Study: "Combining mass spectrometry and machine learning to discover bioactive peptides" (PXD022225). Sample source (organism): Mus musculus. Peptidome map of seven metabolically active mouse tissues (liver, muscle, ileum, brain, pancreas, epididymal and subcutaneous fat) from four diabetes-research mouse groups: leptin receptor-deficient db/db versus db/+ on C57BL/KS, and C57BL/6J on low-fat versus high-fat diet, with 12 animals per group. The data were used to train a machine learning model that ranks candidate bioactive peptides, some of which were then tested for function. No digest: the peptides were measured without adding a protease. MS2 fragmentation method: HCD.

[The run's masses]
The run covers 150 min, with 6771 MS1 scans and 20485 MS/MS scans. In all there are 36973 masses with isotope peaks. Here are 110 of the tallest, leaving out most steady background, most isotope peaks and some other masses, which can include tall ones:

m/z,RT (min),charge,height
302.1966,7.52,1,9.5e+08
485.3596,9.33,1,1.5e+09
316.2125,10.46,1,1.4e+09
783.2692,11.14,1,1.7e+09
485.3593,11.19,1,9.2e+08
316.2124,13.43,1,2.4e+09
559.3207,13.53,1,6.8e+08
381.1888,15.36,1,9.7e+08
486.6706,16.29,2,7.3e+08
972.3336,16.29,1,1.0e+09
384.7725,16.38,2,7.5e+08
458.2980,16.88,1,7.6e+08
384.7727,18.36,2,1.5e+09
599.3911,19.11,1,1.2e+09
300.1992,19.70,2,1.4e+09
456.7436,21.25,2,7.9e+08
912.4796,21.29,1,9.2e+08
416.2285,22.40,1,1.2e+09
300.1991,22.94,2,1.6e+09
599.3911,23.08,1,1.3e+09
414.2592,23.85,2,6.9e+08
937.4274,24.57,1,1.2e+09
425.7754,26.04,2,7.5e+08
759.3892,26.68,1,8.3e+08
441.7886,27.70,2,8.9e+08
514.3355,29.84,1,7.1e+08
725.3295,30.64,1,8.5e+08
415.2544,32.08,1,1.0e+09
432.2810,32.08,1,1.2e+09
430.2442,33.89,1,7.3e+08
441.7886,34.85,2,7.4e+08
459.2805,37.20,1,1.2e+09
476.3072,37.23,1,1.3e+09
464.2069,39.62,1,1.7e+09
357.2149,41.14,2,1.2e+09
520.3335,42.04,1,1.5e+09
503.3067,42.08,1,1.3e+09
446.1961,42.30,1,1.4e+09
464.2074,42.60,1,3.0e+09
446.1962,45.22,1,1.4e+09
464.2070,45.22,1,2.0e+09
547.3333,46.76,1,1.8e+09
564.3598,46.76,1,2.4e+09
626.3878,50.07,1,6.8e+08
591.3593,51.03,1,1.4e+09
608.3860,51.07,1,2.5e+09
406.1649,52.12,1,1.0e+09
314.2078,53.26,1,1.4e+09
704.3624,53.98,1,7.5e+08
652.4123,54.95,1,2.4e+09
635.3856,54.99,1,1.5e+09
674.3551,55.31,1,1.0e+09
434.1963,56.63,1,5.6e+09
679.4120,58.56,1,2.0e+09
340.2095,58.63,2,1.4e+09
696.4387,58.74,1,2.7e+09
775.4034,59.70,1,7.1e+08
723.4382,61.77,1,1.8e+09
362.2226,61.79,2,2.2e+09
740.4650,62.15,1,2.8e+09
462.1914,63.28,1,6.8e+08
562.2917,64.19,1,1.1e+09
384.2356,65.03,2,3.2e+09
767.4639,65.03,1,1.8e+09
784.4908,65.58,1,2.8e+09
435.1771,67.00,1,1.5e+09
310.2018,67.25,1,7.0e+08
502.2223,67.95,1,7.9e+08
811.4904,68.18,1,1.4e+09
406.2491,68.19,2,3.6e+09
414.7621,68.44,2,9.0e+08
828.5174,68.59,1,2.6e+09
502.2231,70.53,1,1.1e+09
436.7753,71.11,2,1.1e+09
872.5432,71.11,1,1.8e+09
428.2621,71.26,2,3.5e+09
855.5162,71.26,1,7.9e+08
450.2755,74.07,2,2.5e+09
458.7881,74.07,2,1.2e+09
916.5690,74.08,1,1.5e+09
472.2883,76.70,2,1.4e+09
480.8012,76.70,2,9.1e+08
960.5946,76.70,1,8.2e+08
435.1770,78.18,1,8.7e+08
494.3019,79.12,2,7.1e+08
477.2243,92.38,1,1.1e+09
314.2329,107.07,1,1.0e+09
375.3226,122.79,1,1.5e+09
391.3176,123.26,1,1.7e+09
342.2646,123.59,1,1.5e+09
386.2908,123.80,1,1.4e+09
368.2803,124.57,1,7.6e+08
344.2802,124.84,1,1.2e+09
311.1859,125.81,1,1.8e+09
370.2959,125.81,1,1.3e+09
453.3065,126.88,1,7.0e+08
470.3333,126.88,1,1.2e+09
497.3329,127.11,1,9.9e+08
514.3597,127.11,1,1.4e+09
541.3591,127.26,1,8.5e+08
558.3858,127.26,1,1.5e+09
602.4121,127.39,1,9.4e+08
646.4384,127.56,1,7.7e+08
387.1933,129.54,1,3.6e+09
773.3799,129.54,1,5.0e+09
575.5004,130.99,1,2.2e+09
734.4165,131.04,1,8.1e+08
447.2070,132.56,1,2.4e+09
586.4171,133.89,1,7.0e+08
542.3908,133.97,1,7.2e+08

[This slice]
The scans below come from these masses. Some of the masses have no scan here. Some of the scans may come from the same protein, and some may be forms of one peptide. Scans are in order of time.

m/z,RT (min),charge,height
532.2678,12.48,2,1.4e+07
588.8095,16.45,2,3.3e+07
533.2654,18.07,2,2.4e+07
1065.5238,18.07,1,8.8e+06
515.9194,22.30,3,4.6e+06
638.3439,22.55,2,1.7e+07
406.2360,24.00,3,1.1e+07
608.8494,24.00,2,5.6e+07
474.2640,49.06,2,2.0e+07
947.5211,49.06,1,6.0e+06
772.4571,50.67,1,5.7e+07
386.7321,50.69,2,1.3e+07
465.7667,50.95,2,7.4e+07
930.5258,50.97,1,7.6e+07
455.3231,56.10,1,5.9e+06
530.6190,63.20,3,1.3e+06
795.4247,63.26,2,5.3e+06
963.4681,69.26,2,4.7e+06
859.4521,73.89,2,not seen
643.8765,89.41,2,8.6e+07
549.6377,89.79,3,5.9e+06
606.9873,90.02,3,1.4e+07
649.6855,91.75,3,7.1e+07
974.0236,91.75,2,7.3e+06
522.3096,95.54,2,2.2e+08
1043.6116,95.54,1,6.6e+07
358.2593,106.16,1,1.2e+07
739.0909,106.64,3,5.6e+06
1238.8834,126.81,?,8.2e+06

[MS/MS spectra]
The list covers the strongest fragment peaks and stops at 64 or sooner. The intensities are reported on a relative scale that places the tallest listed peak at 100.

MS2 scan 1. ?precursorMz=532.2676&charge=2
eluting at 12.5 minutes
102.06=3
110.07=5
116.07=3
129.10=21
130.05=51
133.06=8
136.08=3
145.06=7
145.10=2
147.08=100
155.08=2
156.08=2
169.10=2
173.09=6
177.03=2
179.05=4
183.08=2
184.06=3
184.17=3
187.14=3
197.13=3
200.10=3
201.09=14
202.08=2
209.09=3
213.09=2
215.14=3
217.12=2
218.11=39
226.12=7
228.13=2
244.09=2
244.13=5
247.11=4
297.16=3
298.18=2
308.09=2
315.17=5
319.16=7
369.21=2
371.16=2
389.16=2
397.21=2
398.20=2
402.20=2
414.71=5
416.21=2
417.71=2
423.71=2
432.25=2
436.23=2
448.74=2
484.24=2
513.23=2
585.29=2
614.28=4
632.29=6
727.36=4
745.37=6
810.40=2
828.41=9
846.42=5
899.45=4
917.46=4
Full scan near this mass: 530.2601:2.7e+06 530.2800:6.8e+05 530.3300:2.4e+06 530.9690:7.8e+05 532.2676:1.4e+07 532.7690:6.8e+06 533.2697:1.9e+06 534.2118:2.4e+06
Ions assigned: y1+ = 147.08, y1-NH3+ = 130.05, y2+ = 218.11, y2-NH3+ = 201.09, b8-H2O+ = 828.41, y3+ = 319.16, b2-H2O+ = 226.12, b7+ = 745.37, internal TA = 173.09, b6+ = 632.29, b8+ = 846.42, b8-H2O++ = 414.71, b2+ = 244.13, b3+ = 315.17, b9-H2O+ = 899.45, b6-H2O+ = 614.28, b9+ = 917.46, b7-H2O+ = 727.36, internal TL = 215.14, b3-H2O+ = 297.16, internal TL-H2O = 197.13, Imm-E = 102.06, y2-H2O+ = 200.10, internal TL-CO = 187.14, internal TA-CO = 145.10, internal TA-H2O = 155.08, internal KASE = 416.21, b8++ = 423.71, b4+ = 402.20, b5-H2O+ = 513.23, y4+ = 432.25
Best hit: DKASETLTAQ
How sure: 98%

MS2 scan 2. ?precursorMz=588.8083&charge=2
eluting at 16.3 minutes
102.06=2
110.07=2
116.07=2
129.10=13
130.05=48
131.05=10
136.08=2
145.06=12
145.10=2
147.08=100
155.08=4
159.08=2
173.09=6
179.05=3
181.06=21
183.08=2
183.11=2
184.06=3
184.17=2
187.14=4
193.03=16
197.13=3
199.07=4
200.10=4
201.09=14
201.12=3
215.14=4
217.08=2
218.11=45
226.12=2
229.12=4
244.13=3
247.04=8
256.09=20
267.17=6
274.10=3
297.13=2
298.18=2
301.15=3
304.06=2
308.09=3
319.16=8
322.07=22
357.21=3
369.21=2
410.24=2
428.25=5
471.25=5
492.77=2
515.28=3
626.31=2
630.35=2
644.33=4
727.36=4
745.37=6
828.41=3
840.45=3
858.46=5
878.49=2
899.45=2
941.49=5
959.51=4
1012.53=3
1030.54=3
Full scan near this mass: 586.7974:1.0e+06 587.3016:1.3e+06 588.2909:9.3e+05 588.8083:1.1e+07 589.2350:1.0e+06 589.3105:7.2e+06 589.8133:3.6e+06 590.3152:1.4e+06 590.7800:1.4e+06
Compared with scan 1, this peptide measures about 113.08 Da heavier. Recurring here: scan 1's y1+, y2+ and y3+. Shifted by that mass: that scan's b2+ to 357.21 (b3+ here), b3+ to 428.25 (b4+ here), b4+ to 515.28 (b5+ here), b6+ to 745.37 (b7+ here), b7+ to 858.46 (b8+ here).
Ions assigned: y1+ = 147.08, y1-NH3+ = 130.05, y2+ = 218.11, y2-NH3+ = 201.09, y3+ = 319.16, b7+ = 745.37, internal TA = 173.09, b4+ = 428.25, b9-H2O++ = 471.25, b8+ = 858.46, b9-H2O+ = 941.49, internal SE-H2O = 199.07, internal TL = 215.14, b6+ = 644.33, b2+ = 229.12, b7-H2O+ = 727.36, y2-H2O+ = 200.10, b9+ = 959.51, internal TA-H2O = 155.08, internal TL-CO = 187.14, a2+ = 201.12, b10-H2O+ = 1012.53, b8-H2O+ = 840.45, b5+ = 515.28, internal DK = 244.13, b10+ = 1030.54, internal TL-H2O = 197.13, y3-H2O+ = 301.15, b3+ = 357.21, internal TA-CO = 145.10, internal SE = 217.08, b4-H2O+ = 410.24, b6-H2O+ = 626.31, internal AS = 159.08, Imm-E = 102.06
Best hit: IDKASETLTAQ
How sure: 99%

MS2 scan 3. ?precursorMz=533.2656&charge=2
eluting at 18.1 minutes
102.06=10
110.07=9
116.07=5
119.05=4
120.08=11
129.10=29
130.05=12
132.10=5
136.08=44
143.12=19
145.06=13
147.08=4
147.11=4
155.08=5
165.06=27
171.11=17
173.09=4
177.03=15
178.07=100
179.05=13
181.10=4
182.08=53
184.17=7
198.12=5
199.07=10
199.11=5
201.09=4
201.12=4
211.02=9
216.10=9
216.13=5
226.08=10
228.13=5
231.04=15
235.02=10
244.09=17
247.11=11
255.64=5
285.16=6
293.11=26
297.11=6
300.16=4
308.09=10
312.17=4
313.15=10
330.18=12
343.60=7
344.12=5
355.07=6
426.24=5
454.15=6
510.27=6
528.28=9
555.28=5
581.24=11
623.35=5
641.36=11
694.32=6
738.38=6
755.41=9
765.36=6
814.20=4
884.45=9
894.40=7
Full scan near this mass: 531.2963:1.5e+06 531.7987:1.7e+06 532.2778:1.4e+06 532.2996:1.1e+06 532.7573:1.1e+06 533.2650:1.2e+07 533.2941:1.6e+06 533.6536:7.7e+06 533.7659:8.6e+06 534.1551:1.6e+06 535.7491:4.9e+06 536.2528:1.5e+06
Ions assigned: y1+ = 182.08, Imm-Y = 136.08, y2-H2O+ = 293.11, b3+ = 330.18, b6+ = 641.36, b3-NH3+ = 313.15, Imm-E = 102.06, b7+ = 755.41, b5+ = 528.28, b8+ = 884.45, b5-H2O+ = 510.27, b7-NH3+ = 738.38, b5-H2O++ = 255.64, b2-H2O+ = 198.12, b2+ = 216.13, b6-H2O+ = 623.35, b2-NH3+ = 199.11, internal NPTL = 426.24, internal PTLNE = 555.28, b3-H2O+ = 312.17
Best hit: KSNPTLNEY
How sure: 99%

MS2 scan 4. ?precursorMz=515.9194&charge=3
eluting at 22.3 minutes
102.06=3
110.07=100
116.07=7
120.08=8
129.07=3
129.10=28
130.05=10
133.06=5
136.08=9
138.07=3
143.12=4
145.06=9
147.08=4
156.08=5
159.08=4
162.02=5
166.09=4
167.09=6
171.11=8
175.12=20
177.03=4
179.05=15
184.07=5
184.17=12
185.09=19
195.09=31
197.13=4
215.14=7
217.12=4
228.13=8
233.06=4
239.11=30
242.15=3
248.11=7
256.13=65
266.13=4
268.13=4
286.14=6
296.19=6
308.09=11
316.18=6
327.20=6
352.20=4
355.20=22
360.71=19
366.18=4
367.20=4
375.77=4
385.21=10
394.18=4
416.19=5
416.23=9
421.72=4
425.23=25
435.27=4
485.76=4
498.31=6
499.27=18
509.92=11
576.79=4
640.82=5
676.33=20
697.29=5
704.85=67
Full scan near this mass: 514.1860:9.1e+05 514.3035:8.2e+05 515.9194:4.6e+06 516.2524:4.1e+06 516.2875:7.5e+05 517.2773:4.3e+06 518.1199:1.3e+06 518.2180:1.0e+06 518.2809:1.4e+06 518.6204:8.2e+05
Ions assigned: Imm-H = 110.07, y12++ = 704.85, b2+ = 195.09, b5-H2O++ = 239.11, y6++ = 425.23, y1+ = 175.12, y11++ = 676.33, y5++ = 360.71, precursor-H2O+++ = 509.92, y6-H2O++ = 416.23, Imm-F = 120.08, a2+ = 167.09, y4++ = 296.19, b7+ = 697.29, y10++ = 640.82, y5-NH3++ = 352.20, b3+ = 266.13, y9++ = 576.79, b4+ = 394.18, y3+ = 435.27, internal GA = 129.07, Imm-E = 102.06
Best hit: HGAQTSDEERFLR
How sure: 99%

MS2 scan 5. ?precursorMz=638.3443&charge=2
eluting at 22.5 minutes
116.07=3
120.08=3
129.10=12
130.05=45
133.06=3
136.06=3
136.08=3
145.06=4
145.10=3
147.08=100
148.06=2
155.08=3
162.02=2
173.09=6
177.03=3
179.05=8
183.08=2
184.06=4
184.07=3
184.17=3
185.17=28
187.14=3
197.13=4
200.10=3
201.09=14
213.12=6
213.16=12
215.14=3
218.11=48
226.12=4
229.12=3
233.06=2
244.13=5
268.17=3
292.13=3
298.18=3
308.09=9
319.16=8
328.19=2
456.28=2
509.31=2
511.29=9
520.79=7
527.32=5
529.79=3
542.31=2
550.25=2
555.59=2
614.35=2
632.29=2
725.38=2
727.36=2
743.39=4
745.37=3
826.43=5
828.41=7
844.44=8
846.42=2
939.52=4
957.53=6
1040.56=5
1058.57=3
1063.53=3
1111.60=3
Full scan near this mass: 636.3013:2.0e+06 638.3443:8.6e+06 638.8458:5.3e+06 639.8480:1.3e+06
Relative to scan 2, this peptide measures about 99.07 Da heavier. Recurring here: that scan's y1+, y2+ and y3+. Moved by the same mass: that scan's b2+ to 328.19 (b3+ here), b3+ to 456.28 (b4+ here), b4+ to 527.32 (b5+ here), b5+ to 614.35 (b6+ here), b6+ to 743.39 (b7+ here).
Ions assigned: y1+ = 147.08, y2+ = 218.11, y1-NH3+ = 130.05, a2+ = 185.17, y2-NH3+ = 201.09, b2+ = 213.16, b8+ = 844.44, y3+ = 319.16, b10-H2O++ = 520.79, internal TA = 173.09, b9+ = 957.53, internal DK = 244.13, b5+ = 527.32, b8-H2O+ = 826.43, b10-H2O+ = 1040.56, b7+ = 743.39, internal TL-H2O = 197.13, b9-H2O+ = 939.52, b10++ = 529.79, y2-H2O+ = 200.10, y10+ = 1063.53, internal TL = 215.14, internal TA-CO = 145.10, internal ID = 229.12, internal TA-H2O = 155.08, b10+ = 1058.57, b11-H2O+ = 1111.60, internal TL-CO = 187.14, b3+ = 328.19, b6+ = 614.35, b4+ = 456.28, b5-H2O+ = 509.31, b7-H2O+ = 725.38
Best hit: VIDKASETLTAQ
How sure: 99%

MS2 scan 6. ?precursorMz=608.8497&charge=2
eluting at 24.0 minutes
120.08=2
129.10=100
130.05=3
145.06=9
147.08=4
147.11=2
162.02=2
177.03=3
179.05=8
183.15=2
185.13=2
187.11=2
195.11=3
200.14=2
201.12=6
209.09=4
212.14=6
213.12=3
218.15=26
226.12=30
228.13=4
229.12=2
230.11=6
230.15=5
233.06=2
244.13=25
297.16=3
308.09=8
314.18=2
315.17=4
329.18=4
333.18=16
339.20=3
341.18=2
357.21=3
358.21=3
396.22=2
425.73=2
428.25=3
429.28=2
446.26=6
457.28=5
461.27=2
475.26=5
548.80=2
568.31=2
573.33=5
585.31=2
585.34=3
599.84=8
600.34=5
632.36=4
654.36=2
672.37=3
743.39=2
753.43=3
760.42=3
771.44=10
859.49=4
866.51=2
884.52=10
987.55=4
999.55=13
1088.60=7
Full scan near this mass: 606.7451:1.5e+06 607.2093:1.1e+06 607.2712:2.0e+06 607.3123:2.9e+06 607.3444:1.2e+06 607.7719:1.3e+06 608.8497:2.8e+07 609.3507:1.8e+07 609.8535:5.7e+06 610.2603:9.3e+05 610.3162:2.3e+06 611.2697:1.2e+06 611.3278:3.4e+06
Ions assigned: y2+ = 218.15, y3+ = 333.18, b9+ = 999.55, b8+ = 884.52, b7+ = 771.44, precursor-H2O++ = 599.84, y10+ = 1088.60, y4+ = 446.26, b2-H2O+ = 212.14, y2-NH3+ = 201.12, precursor-NH3++ = 600.34, b4+ = 457.28, b2+ = 230.15, y3-H2O+ = 315.17, y8+ = 859.49, y9+ = 987.55, internal TQV = 329.18, y6+ = 632.36, y7+ = 760.42, b6+ = 672.37, internal IDK = 357.21, b5+ = 585.34, b7-H2O+ = 753.43, b2-NH3+ = 213.12, b3+ = 358.21, y4-H2O+ = 428.25, b3-NH3+ = 341.18, b8-H2O+ = 866.51, b5-NH3+ = 568.31, b6-H2O+ = 654.36, a4+ = 429.28, y7-NH3+ = 743.39, y2-H2O+ = 200.14
Best hit: KTQVQSVIDKA
How sure: 99%

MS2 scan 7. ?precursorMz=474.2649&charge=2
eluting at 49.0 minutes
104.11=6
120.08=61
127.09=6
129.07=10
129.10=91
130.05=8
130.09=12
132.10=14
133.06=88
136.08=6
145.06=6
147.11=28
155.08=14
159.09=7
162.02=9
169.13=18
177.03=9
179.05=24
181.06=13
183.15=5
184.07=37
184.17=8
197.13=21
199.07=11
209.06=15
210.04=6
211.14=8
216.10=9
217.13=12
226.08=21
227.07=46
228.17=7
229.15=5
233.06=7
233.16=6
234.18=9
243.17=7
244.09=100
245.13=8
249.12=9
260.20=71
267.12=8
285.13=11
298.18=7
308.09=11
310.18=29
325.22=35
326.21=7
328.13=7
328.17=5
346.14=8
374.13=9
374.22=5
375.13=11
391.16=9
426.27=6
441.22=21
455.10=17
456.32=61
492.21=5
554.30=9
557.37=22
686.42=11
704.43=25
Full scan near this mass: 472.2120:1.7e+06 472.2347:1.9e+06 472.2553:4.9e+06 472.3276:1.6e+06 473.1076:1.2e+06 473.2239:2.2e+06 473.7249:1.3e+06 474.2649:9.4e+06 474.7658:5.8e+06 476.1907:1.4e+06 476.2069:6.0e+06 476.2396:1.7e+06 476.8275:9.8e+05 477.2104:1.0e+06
Ions assigned: b2+ = 244.09, y2+ = 260.20, Imm-F = 120.08, y4+ = 456.32, b2-NH3+ = 227.07, internal PVK = 325.22, y6+ = 704.43, y5+ = 557.37, b2-H2O+ = 226.08, y1+ = 132.10, y6-H2O+ = 686.42, a2+ = 216.10, b3+ = 391.16, b3-NH3+ = 374.13, internal TPV = 298.18, y2-NH3+ = 243.17, internal TPVK = 426.27, b4+ = 492.21
Best hit: DQFTPVKI
How sure: 95%

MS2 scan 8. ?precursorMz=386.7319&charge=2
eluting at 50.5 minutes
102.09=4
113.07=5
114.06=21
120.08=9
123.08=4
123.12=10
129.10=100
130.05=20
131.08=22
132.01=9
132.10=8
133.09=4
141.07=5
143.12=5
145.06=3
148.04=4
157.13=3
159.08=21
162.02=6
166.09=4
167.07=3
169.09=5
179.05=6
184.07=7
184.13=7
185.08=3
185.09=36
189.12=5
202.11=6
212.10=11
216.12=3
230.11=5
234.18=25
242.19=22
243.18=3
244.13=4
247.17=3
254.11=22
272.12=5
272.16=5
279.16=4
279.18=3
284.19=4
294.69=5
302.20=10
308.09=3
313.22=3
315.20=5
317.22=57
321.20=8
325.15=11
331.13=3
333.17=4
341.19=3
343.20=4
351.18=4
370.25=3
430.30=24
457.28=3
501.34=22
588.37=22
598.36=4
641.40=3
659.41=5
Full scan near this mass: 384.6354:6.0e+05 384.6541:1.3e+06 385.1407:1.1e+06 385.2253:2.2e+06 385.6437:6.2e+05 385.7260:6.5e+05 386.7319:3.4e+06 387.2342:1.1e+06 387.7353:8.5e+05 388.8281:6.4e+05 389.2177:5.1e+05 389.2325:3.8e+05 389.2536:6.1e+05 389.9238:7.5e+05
Ions assigned: y3+ = 317.22, b2+ = 185.09, y4+ = 430.30, b3-H2O+ = 254.11, y5+ = 501.34, y6+ = 588.37, b1+ = 114.06, internal ASA-H2O = 212.10, b4-H2O+ = 325.15, y7-H2O++ = 321.20, y1+ = 132.10, internal SAI = 272.16, y7+ = 659.41, y2+ = 189.12, b3+ = 272.12, y6++ = 294.69, internal ASA = 230.11, a3+ = 244.13, internal ASAI = 343.20, internal AIK = 313.22, y7-H2O+ = 641.40, internal AIKG = 370.25
Best hit: (ac)-AASAIKGL
How sure: 99%

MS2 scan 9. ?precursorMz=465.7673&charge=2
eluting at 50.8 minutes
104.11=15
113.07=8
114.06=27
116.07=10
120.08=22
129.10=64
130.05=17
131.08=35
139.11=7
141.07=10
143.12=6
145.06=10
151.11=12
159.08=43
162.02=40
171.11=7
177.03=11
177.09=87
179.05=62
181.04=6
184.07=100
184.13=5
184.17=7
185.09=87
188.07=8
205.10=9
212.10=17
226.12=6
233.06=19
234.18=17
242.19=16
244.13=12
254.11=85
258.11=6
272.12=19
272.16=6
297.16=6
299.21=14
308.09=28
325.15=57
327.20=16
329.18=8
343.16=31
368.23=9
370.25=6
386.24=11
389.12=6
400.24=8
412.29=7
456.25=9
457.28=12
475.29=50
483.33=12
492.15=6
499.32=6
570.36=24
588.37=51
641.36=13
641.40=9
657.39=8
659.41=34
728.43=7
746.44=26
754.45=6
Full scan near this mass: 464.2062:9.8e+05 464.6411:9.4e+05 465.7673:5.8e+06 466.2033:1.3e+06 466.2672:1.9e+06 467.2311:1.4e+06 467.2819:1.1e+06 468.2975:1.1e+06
Relative to scan 8, this peptide measures about 158.07 Da heavier. Shared peaks include that scan's b1+, b2+ and b3+. Moved by the same mass: that scan's y3+ to 475.29 (y5+ here), y4+ to 588.37 (y6+ here), y5+ to 659.41 (y7+ here), y6+ to 746.44 (y8+ here).
Ions assigned: b2+ = 185.09, y2+ = 177.09, b3-H2O+ = 254.11, b4-H2O+ = 325.15, y6+ = 588.37, y5+ = 475.29, y2-H2O+ = 159.08, y7+ = 659.41, b4+ = 343.16, b1+ = 114.06, y8+ = 746.44, y6-H2O+ = 570.36, b3+ = 272.12, internal IK = 242.19, internal IKG = 299.21, b7+ = 641.36, a3+ = 244.13, y5-H2O+ = 457.28, internal KGLS = 386.24, y7-H2O+ = 641.40, b5+ = 456.25, y9-H2O++ = 400.24, y4-H2O+ = 329.18, y8-H2O+ = 728.43, internal GL = 171.11, internal IKGL = 412.29, b8+ = 754.45, y3-H2O+ = 272.16, internal GL-CO = 143.12, internal AIKG = 370.25
Best hit: (ac)-AASAIKGLSA
How sure: 99%

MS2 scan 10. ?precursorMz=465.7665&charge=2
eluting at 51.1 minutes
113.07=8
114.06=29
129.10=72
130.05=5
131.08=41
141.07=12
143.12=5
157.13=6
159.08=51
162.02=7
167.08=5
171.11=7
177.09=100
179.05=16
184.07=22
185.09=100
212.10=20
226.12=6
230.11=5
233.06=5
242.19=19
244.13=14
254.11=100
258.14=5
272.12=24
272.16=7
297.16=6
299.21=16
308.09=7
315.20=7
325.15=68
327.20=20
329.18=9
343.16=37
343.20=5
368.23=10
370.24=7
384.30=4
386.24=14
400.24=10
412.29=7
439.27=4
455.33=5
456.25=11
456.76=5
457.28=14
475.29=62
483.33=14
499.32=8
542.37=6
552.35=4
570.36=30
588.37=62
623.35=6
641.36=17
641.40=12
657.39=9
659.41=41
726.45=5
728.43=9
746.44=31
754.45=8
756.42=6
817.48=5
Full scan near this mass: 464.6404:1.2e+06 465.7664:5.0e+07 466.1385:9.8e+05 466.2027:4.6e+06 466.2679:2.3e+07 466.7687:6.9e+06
Same precursor as scan 9 and at about the same time. Shared peaks include scan 9's b5+, b7+, b8+, y2+, y5+, y6+, y7+ and y8+.
Ions assigned: b2+ = 185.09, y2+ = 177.09, b3-H2O+ = 254.11, b4-H2O+ = 325.15, y5+ = 475.29, y6+ = 588.37, y2-H2O+ = 159.08, y7+ = 659.41, b4+ = 343.16, y8+ = 746.44, y6-H2O+ = 570.36, b1+ = 114.06, b3+ = 272.12, internal ASA-H2O = 212.10, internal IK = 242.19, b7+ = 641.36, internal IKG = 299.21, a3+ = 244.13, internal KGLS = 386.24, y5-H2O+ = 457.28, y7-H2O+ = 641.40, b5+ = 456.25, y9-H2O++ = 400.24, y8-H2O+ = 728.43, y4-H2O+ = 329.18, b8+ = 754.45, internal IKGL = 412.29, internal AIKG = 370.24, internal GL = 171.11, y3-H2O+ = 272.16, b7-H2O+ = 623.35, y9+ = 817.48, internal ASA = 230.11, a8+ = 726.45, b2-H2O+ = 167.08, internal ASAI = 343.20, internal GL-CO = 143.12, precursor-H2O++ = 456.76, internal GLS = 258.14
Best hit: (ac)-AASAIKGLSA
How sure: 99%

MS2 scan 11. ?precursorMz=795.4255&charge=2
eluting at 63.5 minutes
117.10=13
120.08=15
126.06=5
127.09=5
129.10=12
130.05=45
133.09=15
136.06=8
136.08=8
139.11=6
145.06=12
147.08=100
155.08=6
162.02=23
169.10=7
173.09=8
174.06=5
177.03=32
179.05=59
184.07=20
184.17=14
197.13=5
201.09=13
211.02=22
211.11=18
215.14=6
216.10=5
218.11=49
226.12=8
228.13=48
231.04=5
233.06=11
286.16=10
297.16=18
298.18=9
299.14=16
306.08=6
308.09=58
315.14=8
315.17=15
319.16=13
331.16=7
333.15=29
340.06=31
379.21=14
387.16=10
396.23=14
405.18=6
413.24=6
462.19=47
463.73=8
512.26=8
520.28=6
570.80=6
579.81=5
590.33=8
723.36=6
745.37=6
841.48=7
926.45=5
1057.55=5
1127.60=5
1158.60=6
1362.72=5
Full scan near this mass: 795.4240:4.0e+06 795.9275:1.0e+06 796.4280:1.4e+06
Relative to scan 5, the neutral mass is about 314.16 Da heavier. The peaks in common include scan 5's y1+, y2+ and y3+. Moved by the same mass: scan 5's b5+ to 841.48 (b8+ here), b7+ to 1057.55 (b10+ here), b8+ to 1158.60 (b11+ here).
Ions assigned: y1+ = 147.08, y2+ = 218.11, b2+ = 228.13, y1-NH3+ = 130.05, b2-NH3+ = 211.11, b3-H2O+ = 297.16, b3+ = 315.17, b4-H2O+ = 396.23, y3+ = 319.16, y2-NH3+ = 201.09, b8+ = 841.48, b10-H2O++ = 520.28, b11+ = 1158.60, b11-H2O++ = 570.80, y13+ = 1362.72, b11++ = 579.81, b10+ = 1057.55
Best hit: VQSVIDKASETLTAQ
How sure: 99%

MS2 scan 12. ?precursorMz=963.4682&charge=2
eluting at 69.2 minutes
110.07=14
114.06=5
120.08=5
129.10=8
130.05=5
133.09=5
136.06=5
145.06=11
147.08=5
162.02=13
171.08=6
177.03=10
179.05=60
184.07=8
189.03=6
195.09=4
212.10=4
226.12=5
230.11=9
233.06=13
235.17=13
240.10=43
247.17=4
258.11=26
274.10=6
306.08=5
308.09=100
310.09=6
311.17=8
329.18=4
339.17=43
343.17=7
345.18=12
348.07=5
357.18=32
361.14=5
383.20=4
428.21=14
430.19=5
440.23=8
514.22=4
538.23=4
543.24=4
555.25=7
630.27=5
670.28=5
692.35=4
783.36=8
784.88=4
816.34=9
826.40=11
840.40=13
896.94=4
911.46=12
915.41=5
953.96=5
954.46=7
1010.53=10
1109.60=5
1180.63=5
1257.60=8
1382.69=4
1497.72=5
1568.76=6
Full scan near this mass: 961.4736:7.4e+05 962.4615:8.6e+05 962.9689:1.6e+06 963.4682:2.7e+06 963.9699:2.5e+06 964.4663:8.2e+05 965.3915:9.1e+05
Ions assigned: Imm-H = 110.07, y8+ = 911.46, y9+ = 1010.53, y4+ = 440.23, y7+ = 783.36, y5+ = 555.25, y6+ = 670.28, y3+ = 383.20, y5-NH3+ = 538.23
Best hit: AGLGANSDVMVKLDDGHLN
How sure: 90%

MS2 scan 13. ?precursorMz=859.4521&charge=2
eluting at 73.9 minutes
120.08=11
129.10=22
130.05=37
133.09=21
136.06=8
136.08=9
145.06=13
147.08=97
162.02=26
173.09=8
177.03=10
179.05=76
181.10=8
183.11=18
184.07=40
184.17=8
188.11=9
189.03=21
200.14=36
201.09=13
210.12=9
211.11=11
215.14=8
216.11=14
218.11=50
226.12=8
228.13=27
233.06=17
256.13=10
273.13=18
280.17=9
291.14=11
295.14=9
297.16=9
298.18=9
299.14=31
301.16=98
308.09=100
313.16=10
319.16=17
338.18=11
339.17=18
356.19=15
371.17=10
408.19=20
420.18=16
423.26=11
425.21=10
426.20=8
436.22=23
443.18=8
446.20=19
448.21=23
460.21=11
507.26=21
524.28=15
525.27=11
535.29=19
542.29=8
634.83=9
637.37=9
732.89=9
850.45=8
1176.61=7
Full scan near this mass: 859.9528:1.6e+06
Relative to scan 11, the neutral mass is about 128.05 Da heavier. Recurring here: scan 11's y1+, y2+ and y3+. Moved by the same mass: scan 11's b2+ to 356.19 (b3+ here).
Ions assigned: y1+ = 147.08, y2+ = 218.11, y1-NH3+ = 130.05, a2+ = 200.14, b2+ = 228.13, b3-NH3+ = 339.17, y3+ = 319.16, b5-H2O+ = 524.28, b3+ = 356.19, y2-NH3+ = 201.09, b5-NH3+ = 525.27, b2-NH3+ = 211.11, b3-H2O+ = 338.18, b4-H2O+ = 425.21, b6-H2O+ = 637.37, b2-H2O+ = 210.12, b12-H2O++ = 634.83, b4-NH3+ = 426.20, b5+ = 542.29, precursor-H2O++ = 850.45, y11+ = 1176.61
Best hit: QVQSVIDKASETLTAQ
How sure: 90%

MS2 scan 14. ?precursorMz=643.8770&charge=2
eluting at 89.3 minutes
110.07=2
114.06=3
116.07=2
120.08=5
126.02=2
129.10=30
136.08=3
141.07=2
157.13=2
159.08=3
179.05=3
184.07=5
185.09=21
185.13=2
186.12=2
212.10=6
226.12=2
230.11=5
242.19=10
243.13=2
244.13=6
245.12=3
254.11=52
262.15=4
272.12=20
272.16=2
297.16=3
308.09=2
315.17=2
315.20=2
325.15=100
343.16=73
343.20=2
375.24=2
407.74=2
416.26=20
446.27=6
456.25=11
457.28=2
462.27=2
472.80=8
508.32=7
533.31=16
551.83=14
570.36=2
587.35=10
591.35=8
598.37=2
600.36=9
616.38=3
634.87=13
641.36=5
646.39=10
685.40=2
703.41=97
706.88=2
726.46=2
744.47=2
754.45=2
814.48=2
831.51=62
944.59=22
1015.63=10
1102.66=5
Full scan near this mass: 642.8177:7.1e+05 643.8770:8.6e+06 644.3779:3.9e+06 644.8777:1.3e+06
Relative to scan 9, the neutral mass is about 356.22 Da heavier. Recurring here: scan 9's b1+, b2+, b3+, b4+, b5+, b7+ and b8+. Moved by the same mass: scan 9's y2+ to 533.31 (y5+ here), y5+ to 831.51 (y8+ here), y6+ to 944.59 (y9+ here), y7+ to 1015.63 (y10+ here), y8+ to 1102.66 (y11+ here).
Ions assigned: b4-H2O+ = 325.15, y7+ = 703.41, b4+ = 343.16, y8+ = 831.51, b3-H2O+ = 254.11, y9+ = 944.59, b2+ = 185.09, b3+ = 272.12, y8++ = 416.26, y5+ = 533.31, y11++ = 551.83, precursor-H2O++ = 634.87, b5+ = 456.25, y6+ = 646.39, y10+ = 1015.63, y12++ = 587.35, internal IK = 242.19, y9++ = 472.80, b12++ = 591.35, y10++ = 508.32, y4+ = 446.27, internal ASA-H2O = 212.10, a3+ = 244.13, y11+ = 1102.66, b7+ = 641.36, internal ASA = 230.11, y2+ = 262.15, y2-NH3+ = 245.12, b1+ = 114.06, internal AS = 159.08, y3+ = 375.24, b8+ = 754.45, internal AI-CO = 157.13, internal AS-H2O = 141.07, internal SAI = 272.16, internal KG = 186.12, y8-NH3+ = 814.48, internal ASAI = 343.20, y7-H2O+ = 685.40, y8-NH3++ = 407.74, a4+ = 315.17, internal AI = 185.13
Best hit: (ac)-AASAIKGLSALRS
How sure: 99%

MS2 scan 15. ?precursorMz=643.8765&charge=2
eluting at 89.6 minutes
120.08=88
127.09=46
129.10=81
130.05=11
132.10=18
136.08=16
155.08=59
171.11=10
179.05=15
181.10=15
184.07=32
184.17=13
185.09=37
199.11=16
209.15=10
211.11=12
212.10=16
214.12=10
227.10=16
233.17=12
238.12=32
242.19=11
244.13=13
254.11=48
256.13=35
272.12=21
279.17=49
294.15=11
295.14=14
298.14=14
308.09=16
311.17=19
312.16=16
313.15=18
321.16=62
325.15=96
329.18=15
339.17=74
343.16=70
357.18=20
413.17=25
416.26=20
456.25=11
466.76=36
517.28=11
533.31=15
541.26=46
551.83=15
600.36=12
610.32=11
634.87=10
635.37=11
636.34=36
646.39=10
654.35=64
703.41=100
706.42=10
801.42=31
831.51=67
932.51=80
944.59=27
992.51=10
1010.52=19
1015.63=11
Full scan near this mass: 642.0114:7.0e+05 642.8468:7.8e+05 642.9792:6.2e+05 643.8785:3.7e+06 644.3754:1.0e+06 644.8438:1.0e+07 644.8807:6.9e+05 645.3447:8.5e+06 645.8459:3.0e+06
The same precursor as scan 14 and at about the same time. Recurring here: that scan's y5+, y6+, y7+, y8+, y8++, y9+, y10+ and y11++.
Ions assigned: y7+ = 703.41, b4-H2O+ = 325.15, b4+ = 343.16, y8+ = 831.51, b3-H2O+ = 254.11, b2+ = 185.09, y9+ = 944.59, b3+ = 272.12, y8++ = 416.26, internal GLSA = 329.18, y5+ = 533.31, y11++ = 551.83, a3+ = 244.13, y10+ = 1015.63, b5+ = 456.25, y6+ = 646.39, precursor-H2O++ = 634.87
Best hit: (ac)-AASAIKGLSALRS
How sure: 99%
Likely co-fragmented peptide: GPTTPEADKIFL [z=2] - y1+ = 132.10, b2+ = 155.08, b3+ = 256.13, y2+ = 279.17, b4+ = 357.18, y5+ = 635.37, y6+ = 706.42, y8+ = 932.51, b10+ = 1010.52

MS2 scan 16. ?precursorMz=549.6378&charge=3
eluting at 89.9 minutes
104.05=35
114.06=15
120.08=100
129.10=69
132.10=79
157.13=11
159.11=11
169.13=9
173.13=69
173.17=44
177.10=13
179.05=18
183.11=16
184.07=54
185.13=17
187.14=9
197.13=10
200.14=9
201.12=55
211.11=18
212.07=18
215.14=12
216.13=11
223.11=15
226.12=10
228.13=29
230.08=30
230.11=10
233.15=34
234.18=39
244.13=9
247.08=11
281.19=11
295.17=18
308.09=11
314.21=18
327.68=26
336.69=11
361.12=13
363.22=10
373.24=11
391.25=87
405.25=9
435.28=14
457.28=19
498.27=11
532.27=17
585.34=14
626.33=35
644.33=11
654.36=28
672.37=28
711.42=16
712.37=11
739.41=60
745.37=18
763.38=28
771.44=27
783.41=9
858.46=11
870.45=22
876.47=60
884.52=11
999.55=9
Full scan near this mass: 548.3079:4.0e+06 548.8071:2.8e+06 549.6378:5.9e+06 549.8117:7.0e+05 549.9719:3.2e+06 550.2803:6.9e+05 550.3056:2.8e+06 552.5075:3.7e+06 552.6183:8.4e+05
Relative to scan 6, this peptide measures about 430.21 Da heavier. Shared peaks include that scan's b4+, b5+, b6+, b7+, b8+ and b9+. Shifted by that mass: that scan's y3+ to 763.38 (y7+ here), y4+ to 876.47 (y8+ here).
Ions assigned: y1+ = 132.10, y8+ = 876.47, y2+ = 233.15, y7+ = 763.38, b6+ = 672.37, b6-H2O+ = 654.36, b7+ = 771.44, b6-H2O++ = 327.68, b4+ = 457.28, y7-H2O+ = 745.37, b5+ = 585.34, y2-H2O+ = 215.14, b8+ = 884.52, b6++ = 336.69, y8-H2O+ = 858.46, b9+ = 999.55
Best hit: KTQVQSVIDKASETL
How sure: 99%

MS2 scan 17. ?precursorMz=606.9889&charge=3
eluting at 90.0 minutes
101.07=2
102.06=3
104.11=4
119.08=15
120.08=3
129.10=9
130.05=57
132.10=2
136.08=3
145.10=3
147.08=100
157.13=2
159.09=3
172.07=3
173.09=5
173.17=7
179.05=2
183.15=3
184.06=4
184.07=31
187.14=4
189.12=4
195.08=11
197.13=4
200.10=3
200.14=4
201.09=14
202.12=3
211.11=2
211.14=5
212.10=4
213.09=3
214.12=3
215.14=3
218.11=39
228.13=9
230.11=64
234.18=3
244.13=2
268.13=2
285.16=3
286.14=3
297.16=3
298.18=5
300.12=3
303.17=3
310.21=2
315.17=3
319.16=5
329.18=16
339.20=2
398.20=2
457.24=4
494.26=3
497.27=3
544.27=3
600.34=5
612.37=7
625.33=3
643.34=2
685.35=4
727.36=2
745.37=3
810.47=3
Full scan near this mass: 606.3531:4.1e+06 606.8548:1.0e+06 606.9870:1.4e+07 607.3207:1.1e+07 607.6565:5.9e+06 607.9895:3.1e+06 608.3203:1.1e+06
Compared with scan 13, this peptide measures about 101.06 Da heavier. Shared peaks include that scan's y1+, y2+ and y3+. Shifted by that mass: scan 13's b2+ to 329.18 (b3+ here), b3+ to 457.24 (b4+ here), b5+ to 643.34 (b6+ here).
Ions assigned: y1+ = 147.08, b2+ = 230.11, y1-NH3+ = 130.05, y2+ = 218.11, b3+ = 329.18, y2-NH3+ = 201.09, internal QV = 228.13, y3+ = 319.16, internal TA = 173.09, internal TL-CO = 187.14, b13-H2O++ = 685.35, b2-H2O+ = 212.10, b4+ = 457.24, internal TL-H2O = 197.13, internal KA = 200.14, internal VQS = 315.17, b2-NH3+ = 213.09, internal TL = 215.14, b6-H2O+ = 625.33, internal VQS-H2O = 297.16, b5+ = 544.27, y2-H2O+ = 200.10, internal TA-CO = 145.10, Imm-E = 102.06, a2+ = 202.12, internal DK = 244.13, b6+ = 643.34, Imm-Q = 101.07
Best hit: TQVQSVIDKASETLTAQ
How sure: 99%

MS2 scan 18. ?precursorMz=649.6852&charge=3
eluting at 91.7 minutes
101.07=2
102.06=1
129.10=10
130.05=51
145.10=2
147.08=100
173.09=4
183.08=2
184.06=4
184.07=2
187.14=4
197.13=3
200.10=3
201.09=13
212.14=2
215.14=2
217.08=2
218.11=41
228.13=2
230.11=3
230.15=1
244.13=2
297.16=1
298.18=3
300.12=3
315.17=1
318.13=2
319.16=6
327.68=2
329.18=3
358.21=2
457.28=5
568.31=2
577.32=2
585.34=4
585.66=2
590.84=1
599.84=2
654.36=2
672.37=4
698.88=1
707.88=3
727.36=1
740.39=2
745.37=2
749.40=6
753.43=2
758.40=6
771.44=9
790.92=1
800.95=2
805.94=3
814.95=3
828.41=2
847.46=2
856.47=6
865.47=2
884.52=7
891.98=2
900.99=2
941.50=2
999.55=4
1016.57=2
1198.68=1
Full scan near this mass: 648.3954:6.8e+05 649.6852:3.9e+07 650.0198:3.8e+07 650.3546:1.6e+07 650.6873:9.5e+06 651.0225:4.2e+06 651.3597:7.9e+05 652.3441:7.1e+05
Compared with scan 17, this peptide measures about 128.09 Da heavier. Recurring here: scan 17's y1+, y2+ and y3+. Shifted by that mass: that scan's b2+ to 358.21 (b3+ here), b3+ to 457.28 (b4+ here), b4+ to 585.34 (b5+ here), b5+ to 672.37 (b6+ here), b6+ to 771.44 (b7+ here).
Ions assigned: y1+ = 147.08, y1-NH3+ = 130.05, y2+ = 218.11, y2-NH3+ = 201.09, b7+ = 771.44, b8+ = 884.52, b16-H2O++ = 856.47, y3+ = 319.16, b14++ = 758.40, b14-H2O++ = 749.40, b4+ = 457.28, internal TA = 173.09, b5+ = 585.34, b9+ = 999.55, internal TL-CO = 187.14, b6+ = 672.37, b13++ = 707.88, b15++ = 814.95, y2-H2O+ = 200.10, internal SET-H2O = 300.12, internal TQ = 230.11, internal TL-H2O = 197.13, b15-H2O++ = 805.94, internal TQV = 329.18, internal TA-CO = 145.10, internal TL = 215.14, internal QV = 228.13, b17-H2O++ = 891.98, Imm-Q = 101.07, internal SET = 318.13, b6-H2O+ = 654.36, b16++ = 865.47, b17++ = 900.99, b3+ = 358.21, b2-H2O+ = 212.14, b7-H2O+ = 753.43, internal SE = 217.08, internal DK = 244.13, b6-H2O++ = 327.68, b11++ = 599.84, b5-NH3+ = 568.31, internal VQS = 315.17, b2+ = 230.15, b11-H2O++ = 590.84, b11+ = 1198.68, Imm-E = 102.06, internal VQS-H2O = 297.16, b13-H2O++ = 698.88
Best hit: KTQVQSVIDKASETLTAQ
How sure: 99%

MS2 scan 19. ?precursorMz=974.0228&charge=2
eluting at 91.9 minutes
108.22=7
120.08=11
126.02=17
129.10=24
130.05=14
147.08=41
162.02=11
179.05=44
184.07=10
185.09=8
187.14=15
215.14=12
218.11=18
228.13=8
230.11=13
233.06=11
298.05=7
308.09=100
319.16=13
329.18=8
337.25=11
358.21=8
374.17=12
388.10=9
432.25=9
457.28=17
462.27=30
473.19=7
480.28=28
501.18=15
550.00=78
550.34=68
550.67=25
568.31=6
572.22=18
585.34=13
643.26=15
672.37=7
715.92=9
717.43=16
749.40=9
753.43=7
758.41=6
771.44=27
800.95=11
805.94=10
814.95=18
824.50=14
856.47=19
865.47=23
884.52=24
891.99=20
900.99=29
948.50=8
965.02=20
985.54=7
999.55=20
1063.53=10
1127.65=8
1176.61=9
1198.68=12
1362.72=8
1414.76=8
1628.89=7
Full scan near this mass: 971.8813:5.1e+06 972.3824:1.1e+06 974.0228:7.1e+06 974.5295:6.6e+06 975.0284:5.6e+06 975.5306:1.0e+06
The same neutral mass as scan 18, in a different charge state and at about the same time. The peaks in common include scan 18's b11+, b14++, b15++, b16++, b17++, y1+, y2+ and y3+.
Ions assigned: y1+ = 147.08, b17++ = 900.99, b7+ = 771.44, b8+ = 884.52, b16++ = 865.47, precursor-H2O++ = 965.02, b9+ = 999.55, b17-H2O++ = 891.99, b16-H2O++ = 856.47, b15++ = 814.95, y2+ = 218.11, b4+ = 457.28, y1-NH3+ = 130.05, b5+ = 585.34, y3+ = 319.16, b11+ = 1198.68, b15-H2O++ = 805.94, y10+ = 1063.53, y4+ = 432.25, y11+ = 1176.61, b14-H2O++ = 749.40, internal TQV = 329.18, b10+ = 1127.65, y13+ = 1362.72, y9+ = 948.50, b3+ = 358.21, b13+ = 1414.76, b15+ = 1628.89, b7-H2O+ = 753.43, b6+ = 672.37, b14++ = 758.41, b5-NH3+ = 568.31
Best hit: KTQVQSVIDKASETLTAQ
How sure: 99%

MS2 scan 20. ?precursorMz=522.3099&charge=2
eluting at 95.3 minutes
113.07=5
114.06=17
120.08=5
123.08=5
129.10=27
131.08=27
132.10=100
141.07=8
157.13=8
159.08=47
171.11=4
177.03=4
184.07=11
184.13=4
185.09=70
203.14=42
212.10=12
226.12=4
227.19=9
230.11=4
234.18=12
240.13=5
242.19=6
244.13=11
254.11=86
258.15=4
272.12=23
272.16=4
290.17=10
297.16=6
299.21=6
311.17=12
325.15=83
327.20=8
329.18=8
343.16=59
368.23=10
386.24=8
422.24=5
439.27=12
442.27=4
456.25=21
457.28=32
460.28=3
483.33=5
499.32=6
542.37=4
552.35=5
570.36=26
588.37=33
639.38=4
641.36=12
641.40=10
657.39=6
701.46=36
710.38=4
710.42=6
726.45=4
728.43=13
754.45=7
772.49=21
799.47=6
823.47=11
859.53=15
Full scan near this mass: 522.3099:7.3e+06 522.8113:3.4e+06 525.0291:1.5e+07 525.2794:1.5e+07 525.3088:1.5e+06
Against scan 9, this peptide measures about 113.09 Da heavier. Recurring here: scan 9's b1+, b2+, b3+, b4+, b5+, b7+ and b8+. Moved by the same mass: scan 9's y2+ to 290.17 (y3+ here), y5+ to 588.37 (y6+ here), y6+ to 701.46 (y7+ here), y7+ to 772.49 (y8+ here), y8+ to 859.53 (y9+ here).
Ions assigned: y1+ = 132.10, b3-H2O+ = 254.11, b4-H2O+ = 325.15, b2+ = 185.09, b4+ = 343.16, internal AS = 159.08, y2+ = 203.14, y7+ = 701.46, y6+ = 588.37, internal AS-CO = 131.08, y6-H2O+ = 570.36, b3+ = 272.12, y8+ = 772.49, b5+ = 456.25, b1+ = 114.06, y9+ = 859.53, internal ASA-H2O = 212.10, b7+ = 641.36, b9-H2O+ = 823.47, a3+ = 244.13, y3+ = 290.17, internal KGLS = 386.24, internal AS-H2O = 141.07, internal GLSA = 329.18, b8+ = 754.45, internal IK = 242.19, internal IKG = 299.21, internal GLS-H2O = 240.13, internal GL = 171.11, internal GLS = 258.15, y3-H2O+ = 272.16, y5-H2O+ = 442.27, internal ASA = 230.11, a8+ = 726.45, y5+ = 460.28
Best hit: (ac)-AASAIKGLSAL
How sure: 99%

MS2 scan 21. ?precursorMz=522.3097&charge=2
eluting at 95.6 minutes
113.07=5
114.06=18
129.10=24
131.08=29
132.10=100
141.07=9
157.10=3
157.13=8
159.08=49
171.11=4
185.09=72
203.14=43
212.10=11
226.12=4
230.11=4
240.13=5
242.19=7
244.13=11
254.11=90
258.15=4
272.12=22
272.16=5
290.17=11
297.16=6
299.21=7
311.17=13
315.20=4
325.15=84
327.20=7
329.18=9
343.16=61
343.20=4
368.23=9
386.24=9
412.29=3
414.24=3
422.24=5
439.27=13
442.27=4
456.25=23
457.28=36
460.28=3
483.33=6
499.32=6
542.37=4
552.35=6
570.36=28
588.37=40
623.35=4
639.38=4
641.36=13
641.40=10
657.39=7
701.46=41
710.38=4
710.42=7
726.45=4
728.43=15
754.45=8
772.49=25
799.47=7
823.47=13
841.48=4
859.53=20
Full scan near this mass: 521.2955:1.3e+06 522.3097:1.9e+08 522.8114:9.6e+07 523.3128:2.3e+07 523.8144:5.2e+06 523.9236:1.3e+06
The same precursor as scan 20 and at about the same time. The peaks in common include scan 20's y1+, y2+, y3+, y5+, y6+, y7+, y8+ and y9+.
Ions assigned: y1+ = 132.10, b3-H2O+ = 254.11, b4-H2O+ = 325.15, b2+ = 185.09, b4+ = 343.16, internal AS = 159.08, y2+ = 203.14, y7+ = 701.46, y6+ = 588.37, internal AS-CO = 131.08, y6-H2O+ = 570.36, y8+ = 772.49, b5+ = 456.25, b3+ = 272.12, y9+ = 859.53, b1+ = 114.06, b9-H2O+ = 823.47, b7+ = 641.36, a3+ = 244.13, internal ASA-H2O = 212.10, y3+ = 290.17, internal KGLS = 386.24, internal AS-H2O = 141.07, internal GLSA = 329.18, b8+ = 754.45, internal IK = 242.19, internal IKG = 299.21, internal GLS-H2O = 240.13, y3-H2O+ = 272.16, a8+ = 726.45, internal GL = 171.11, internal GLS = 258.15, internal ASA = 230.11, y5-H2O+ = 442.27, b9+ = 841.48, internal ASAI = 343.20, b7-H2O+ = 623.35, a2+ = 157.10, y5+ = 460.28, internal IKGL = 412.29
Best hit: (ac)-AASAIKGLSAL
How sure: 99%

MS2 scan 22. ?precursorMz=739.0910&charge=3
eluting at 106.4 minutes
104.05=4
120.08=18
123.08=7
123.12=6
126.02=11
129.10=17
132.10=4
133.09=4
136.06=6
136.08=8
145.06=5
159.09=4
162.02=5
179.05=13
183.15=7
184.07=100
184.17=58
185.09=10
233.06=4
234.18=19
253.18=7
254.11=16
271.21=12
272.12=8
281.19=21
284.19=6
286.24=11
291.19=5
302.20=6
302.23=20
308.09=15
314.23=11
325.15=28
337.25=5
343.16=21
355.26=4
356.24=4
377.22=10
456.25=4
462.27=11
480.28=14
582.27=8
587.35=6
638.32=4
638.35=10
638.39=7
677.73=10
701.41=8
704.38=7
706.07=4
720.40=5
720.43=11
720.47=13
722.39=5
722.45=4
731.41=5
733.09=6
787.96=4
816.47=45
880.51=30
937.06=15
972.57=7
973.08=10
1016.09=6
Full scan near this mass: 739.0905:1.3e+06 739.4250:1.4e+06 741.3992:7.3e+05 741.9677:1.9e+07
Relative to scan 14, the neutral mass is about 928.51 Da heavier. The peaks in common include scan 14's b2+, b3+, b4+ and b5+. Shifted by that mass, divided by the ion's charge: that scan's y8++ to 880.51 (y17++ here), y9++ to 937.06 (y18++ here), y10++ to 972.57 (y19++ here), y11++ to 1016.09 (y20++ here).
Ions assigned: y16++ = 816.47, y17++ = 880.51, b4-H2O+ = 325.15, b4+ = 343.16, Imm-F = 120.08, b3-H2O+ = 254.11, y18++ = 937.06, y20+++ = 677.73, b2+ = 185.09, y19++ isotope = 973.08, y21+++ = 701.41, b3+ = 272.12, y19++ = 972.57, y20++ = 1016.09, precursor-H2O+++ = 733.09, b15-NH3++ = 720.40, y14++ = 731.41, b5+ = 456.25, y15++ = 787.96
Best hit: (ac)-AASAIKGLSALRSSTGRPIAFV
How sure: 90%

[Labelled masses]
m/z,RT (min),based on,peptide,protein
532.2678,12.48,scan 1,DKASETLTAQ,Apoa1
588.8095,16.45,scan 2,IDKASETLTAQ,Apoa1
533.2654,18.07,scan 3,KSNPTLNEY,Apoa1
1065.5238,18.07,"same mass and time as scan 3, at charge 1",KSNPTLNEY,Apoa1
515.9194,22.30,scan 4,HGAQTSDEERFLR,Slirp
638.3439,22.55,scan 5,VIDKASETLTAQ,Apoa1
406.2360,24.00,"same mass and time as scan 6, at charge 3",KTQVQSVIDKA,Apoa1
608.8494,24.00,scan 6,KTQVQSVIDKA,Apoa1
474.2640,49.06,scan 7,DQFTPVKI,Capza2 (or a close relative)
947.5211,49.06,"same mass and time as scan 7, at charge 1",DQFTPVKI,Capza2 (or a close relative)
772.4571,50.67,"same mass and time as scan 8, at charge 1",(ac)-AASAIKGL,Slirp
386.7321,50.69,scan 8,(ac)-AASAIKGL,Slirp
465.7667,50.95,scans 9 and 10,(ac)-AASAIKGLSA,Slirp
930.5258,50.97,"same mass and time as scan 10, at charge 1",(ac)-AASAIKGLSA,Slirp
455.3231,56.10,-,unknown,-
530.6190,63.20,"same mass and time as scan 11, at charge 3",VQSVIDKASETLTAQ,Apoa1
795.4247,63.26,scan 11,VQSVIDKASETLTAQ,Apoa1
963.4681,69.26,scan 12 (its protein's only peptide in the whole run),AGLGANSDVMVKLDDGHLN,Lgalsl2 (rests on one peptide)
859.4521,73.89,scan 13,QVQSVIDKASETLTAQ,Apoa1
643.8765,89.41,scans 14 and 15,(ac)-AASAIKGLSALRS,Slirp
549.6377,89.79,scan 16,KTQVQSVIDKASETL,Apoa1
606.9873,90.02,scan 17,TQVQSVIDKASETLTAQ,Apoa1
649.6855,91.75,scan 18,KTQVQSVIDKASETLTAQ,Apoa1
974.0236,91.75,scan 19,KTQVQSVIDKASETLTAQ,Apoa1
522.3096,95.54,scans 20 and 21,(ac)-AASAIKGLSAL,Slirp
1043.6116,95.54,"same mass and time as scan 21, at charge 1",(ac)-AASAIKGLSAL,Slirp
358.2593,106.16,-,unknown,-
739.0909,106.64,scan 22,(ac)-AASAIKGLSALRSSTGRPIAFV,Slirp
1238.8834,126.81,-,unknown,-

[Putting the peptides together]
- Scans 1, 2, 3, 5, 6, 11, 13, 16, 17, 18 and 19: 10 peptides of Apolipoprotein A-I (Apoa1, Q00623). These scans cover residues 205-213 and 247-264 of its 264 residues.
- Scans 4, 8, 9, 10, 14, 15, 20, 21 and 22: 6 peptides of SRA stem-loop-interacting RNA-binding protein, mitochondrial (Slirp, Q9D8T7). These scans cover residues 2-23 and 100-112 of its 112 residues.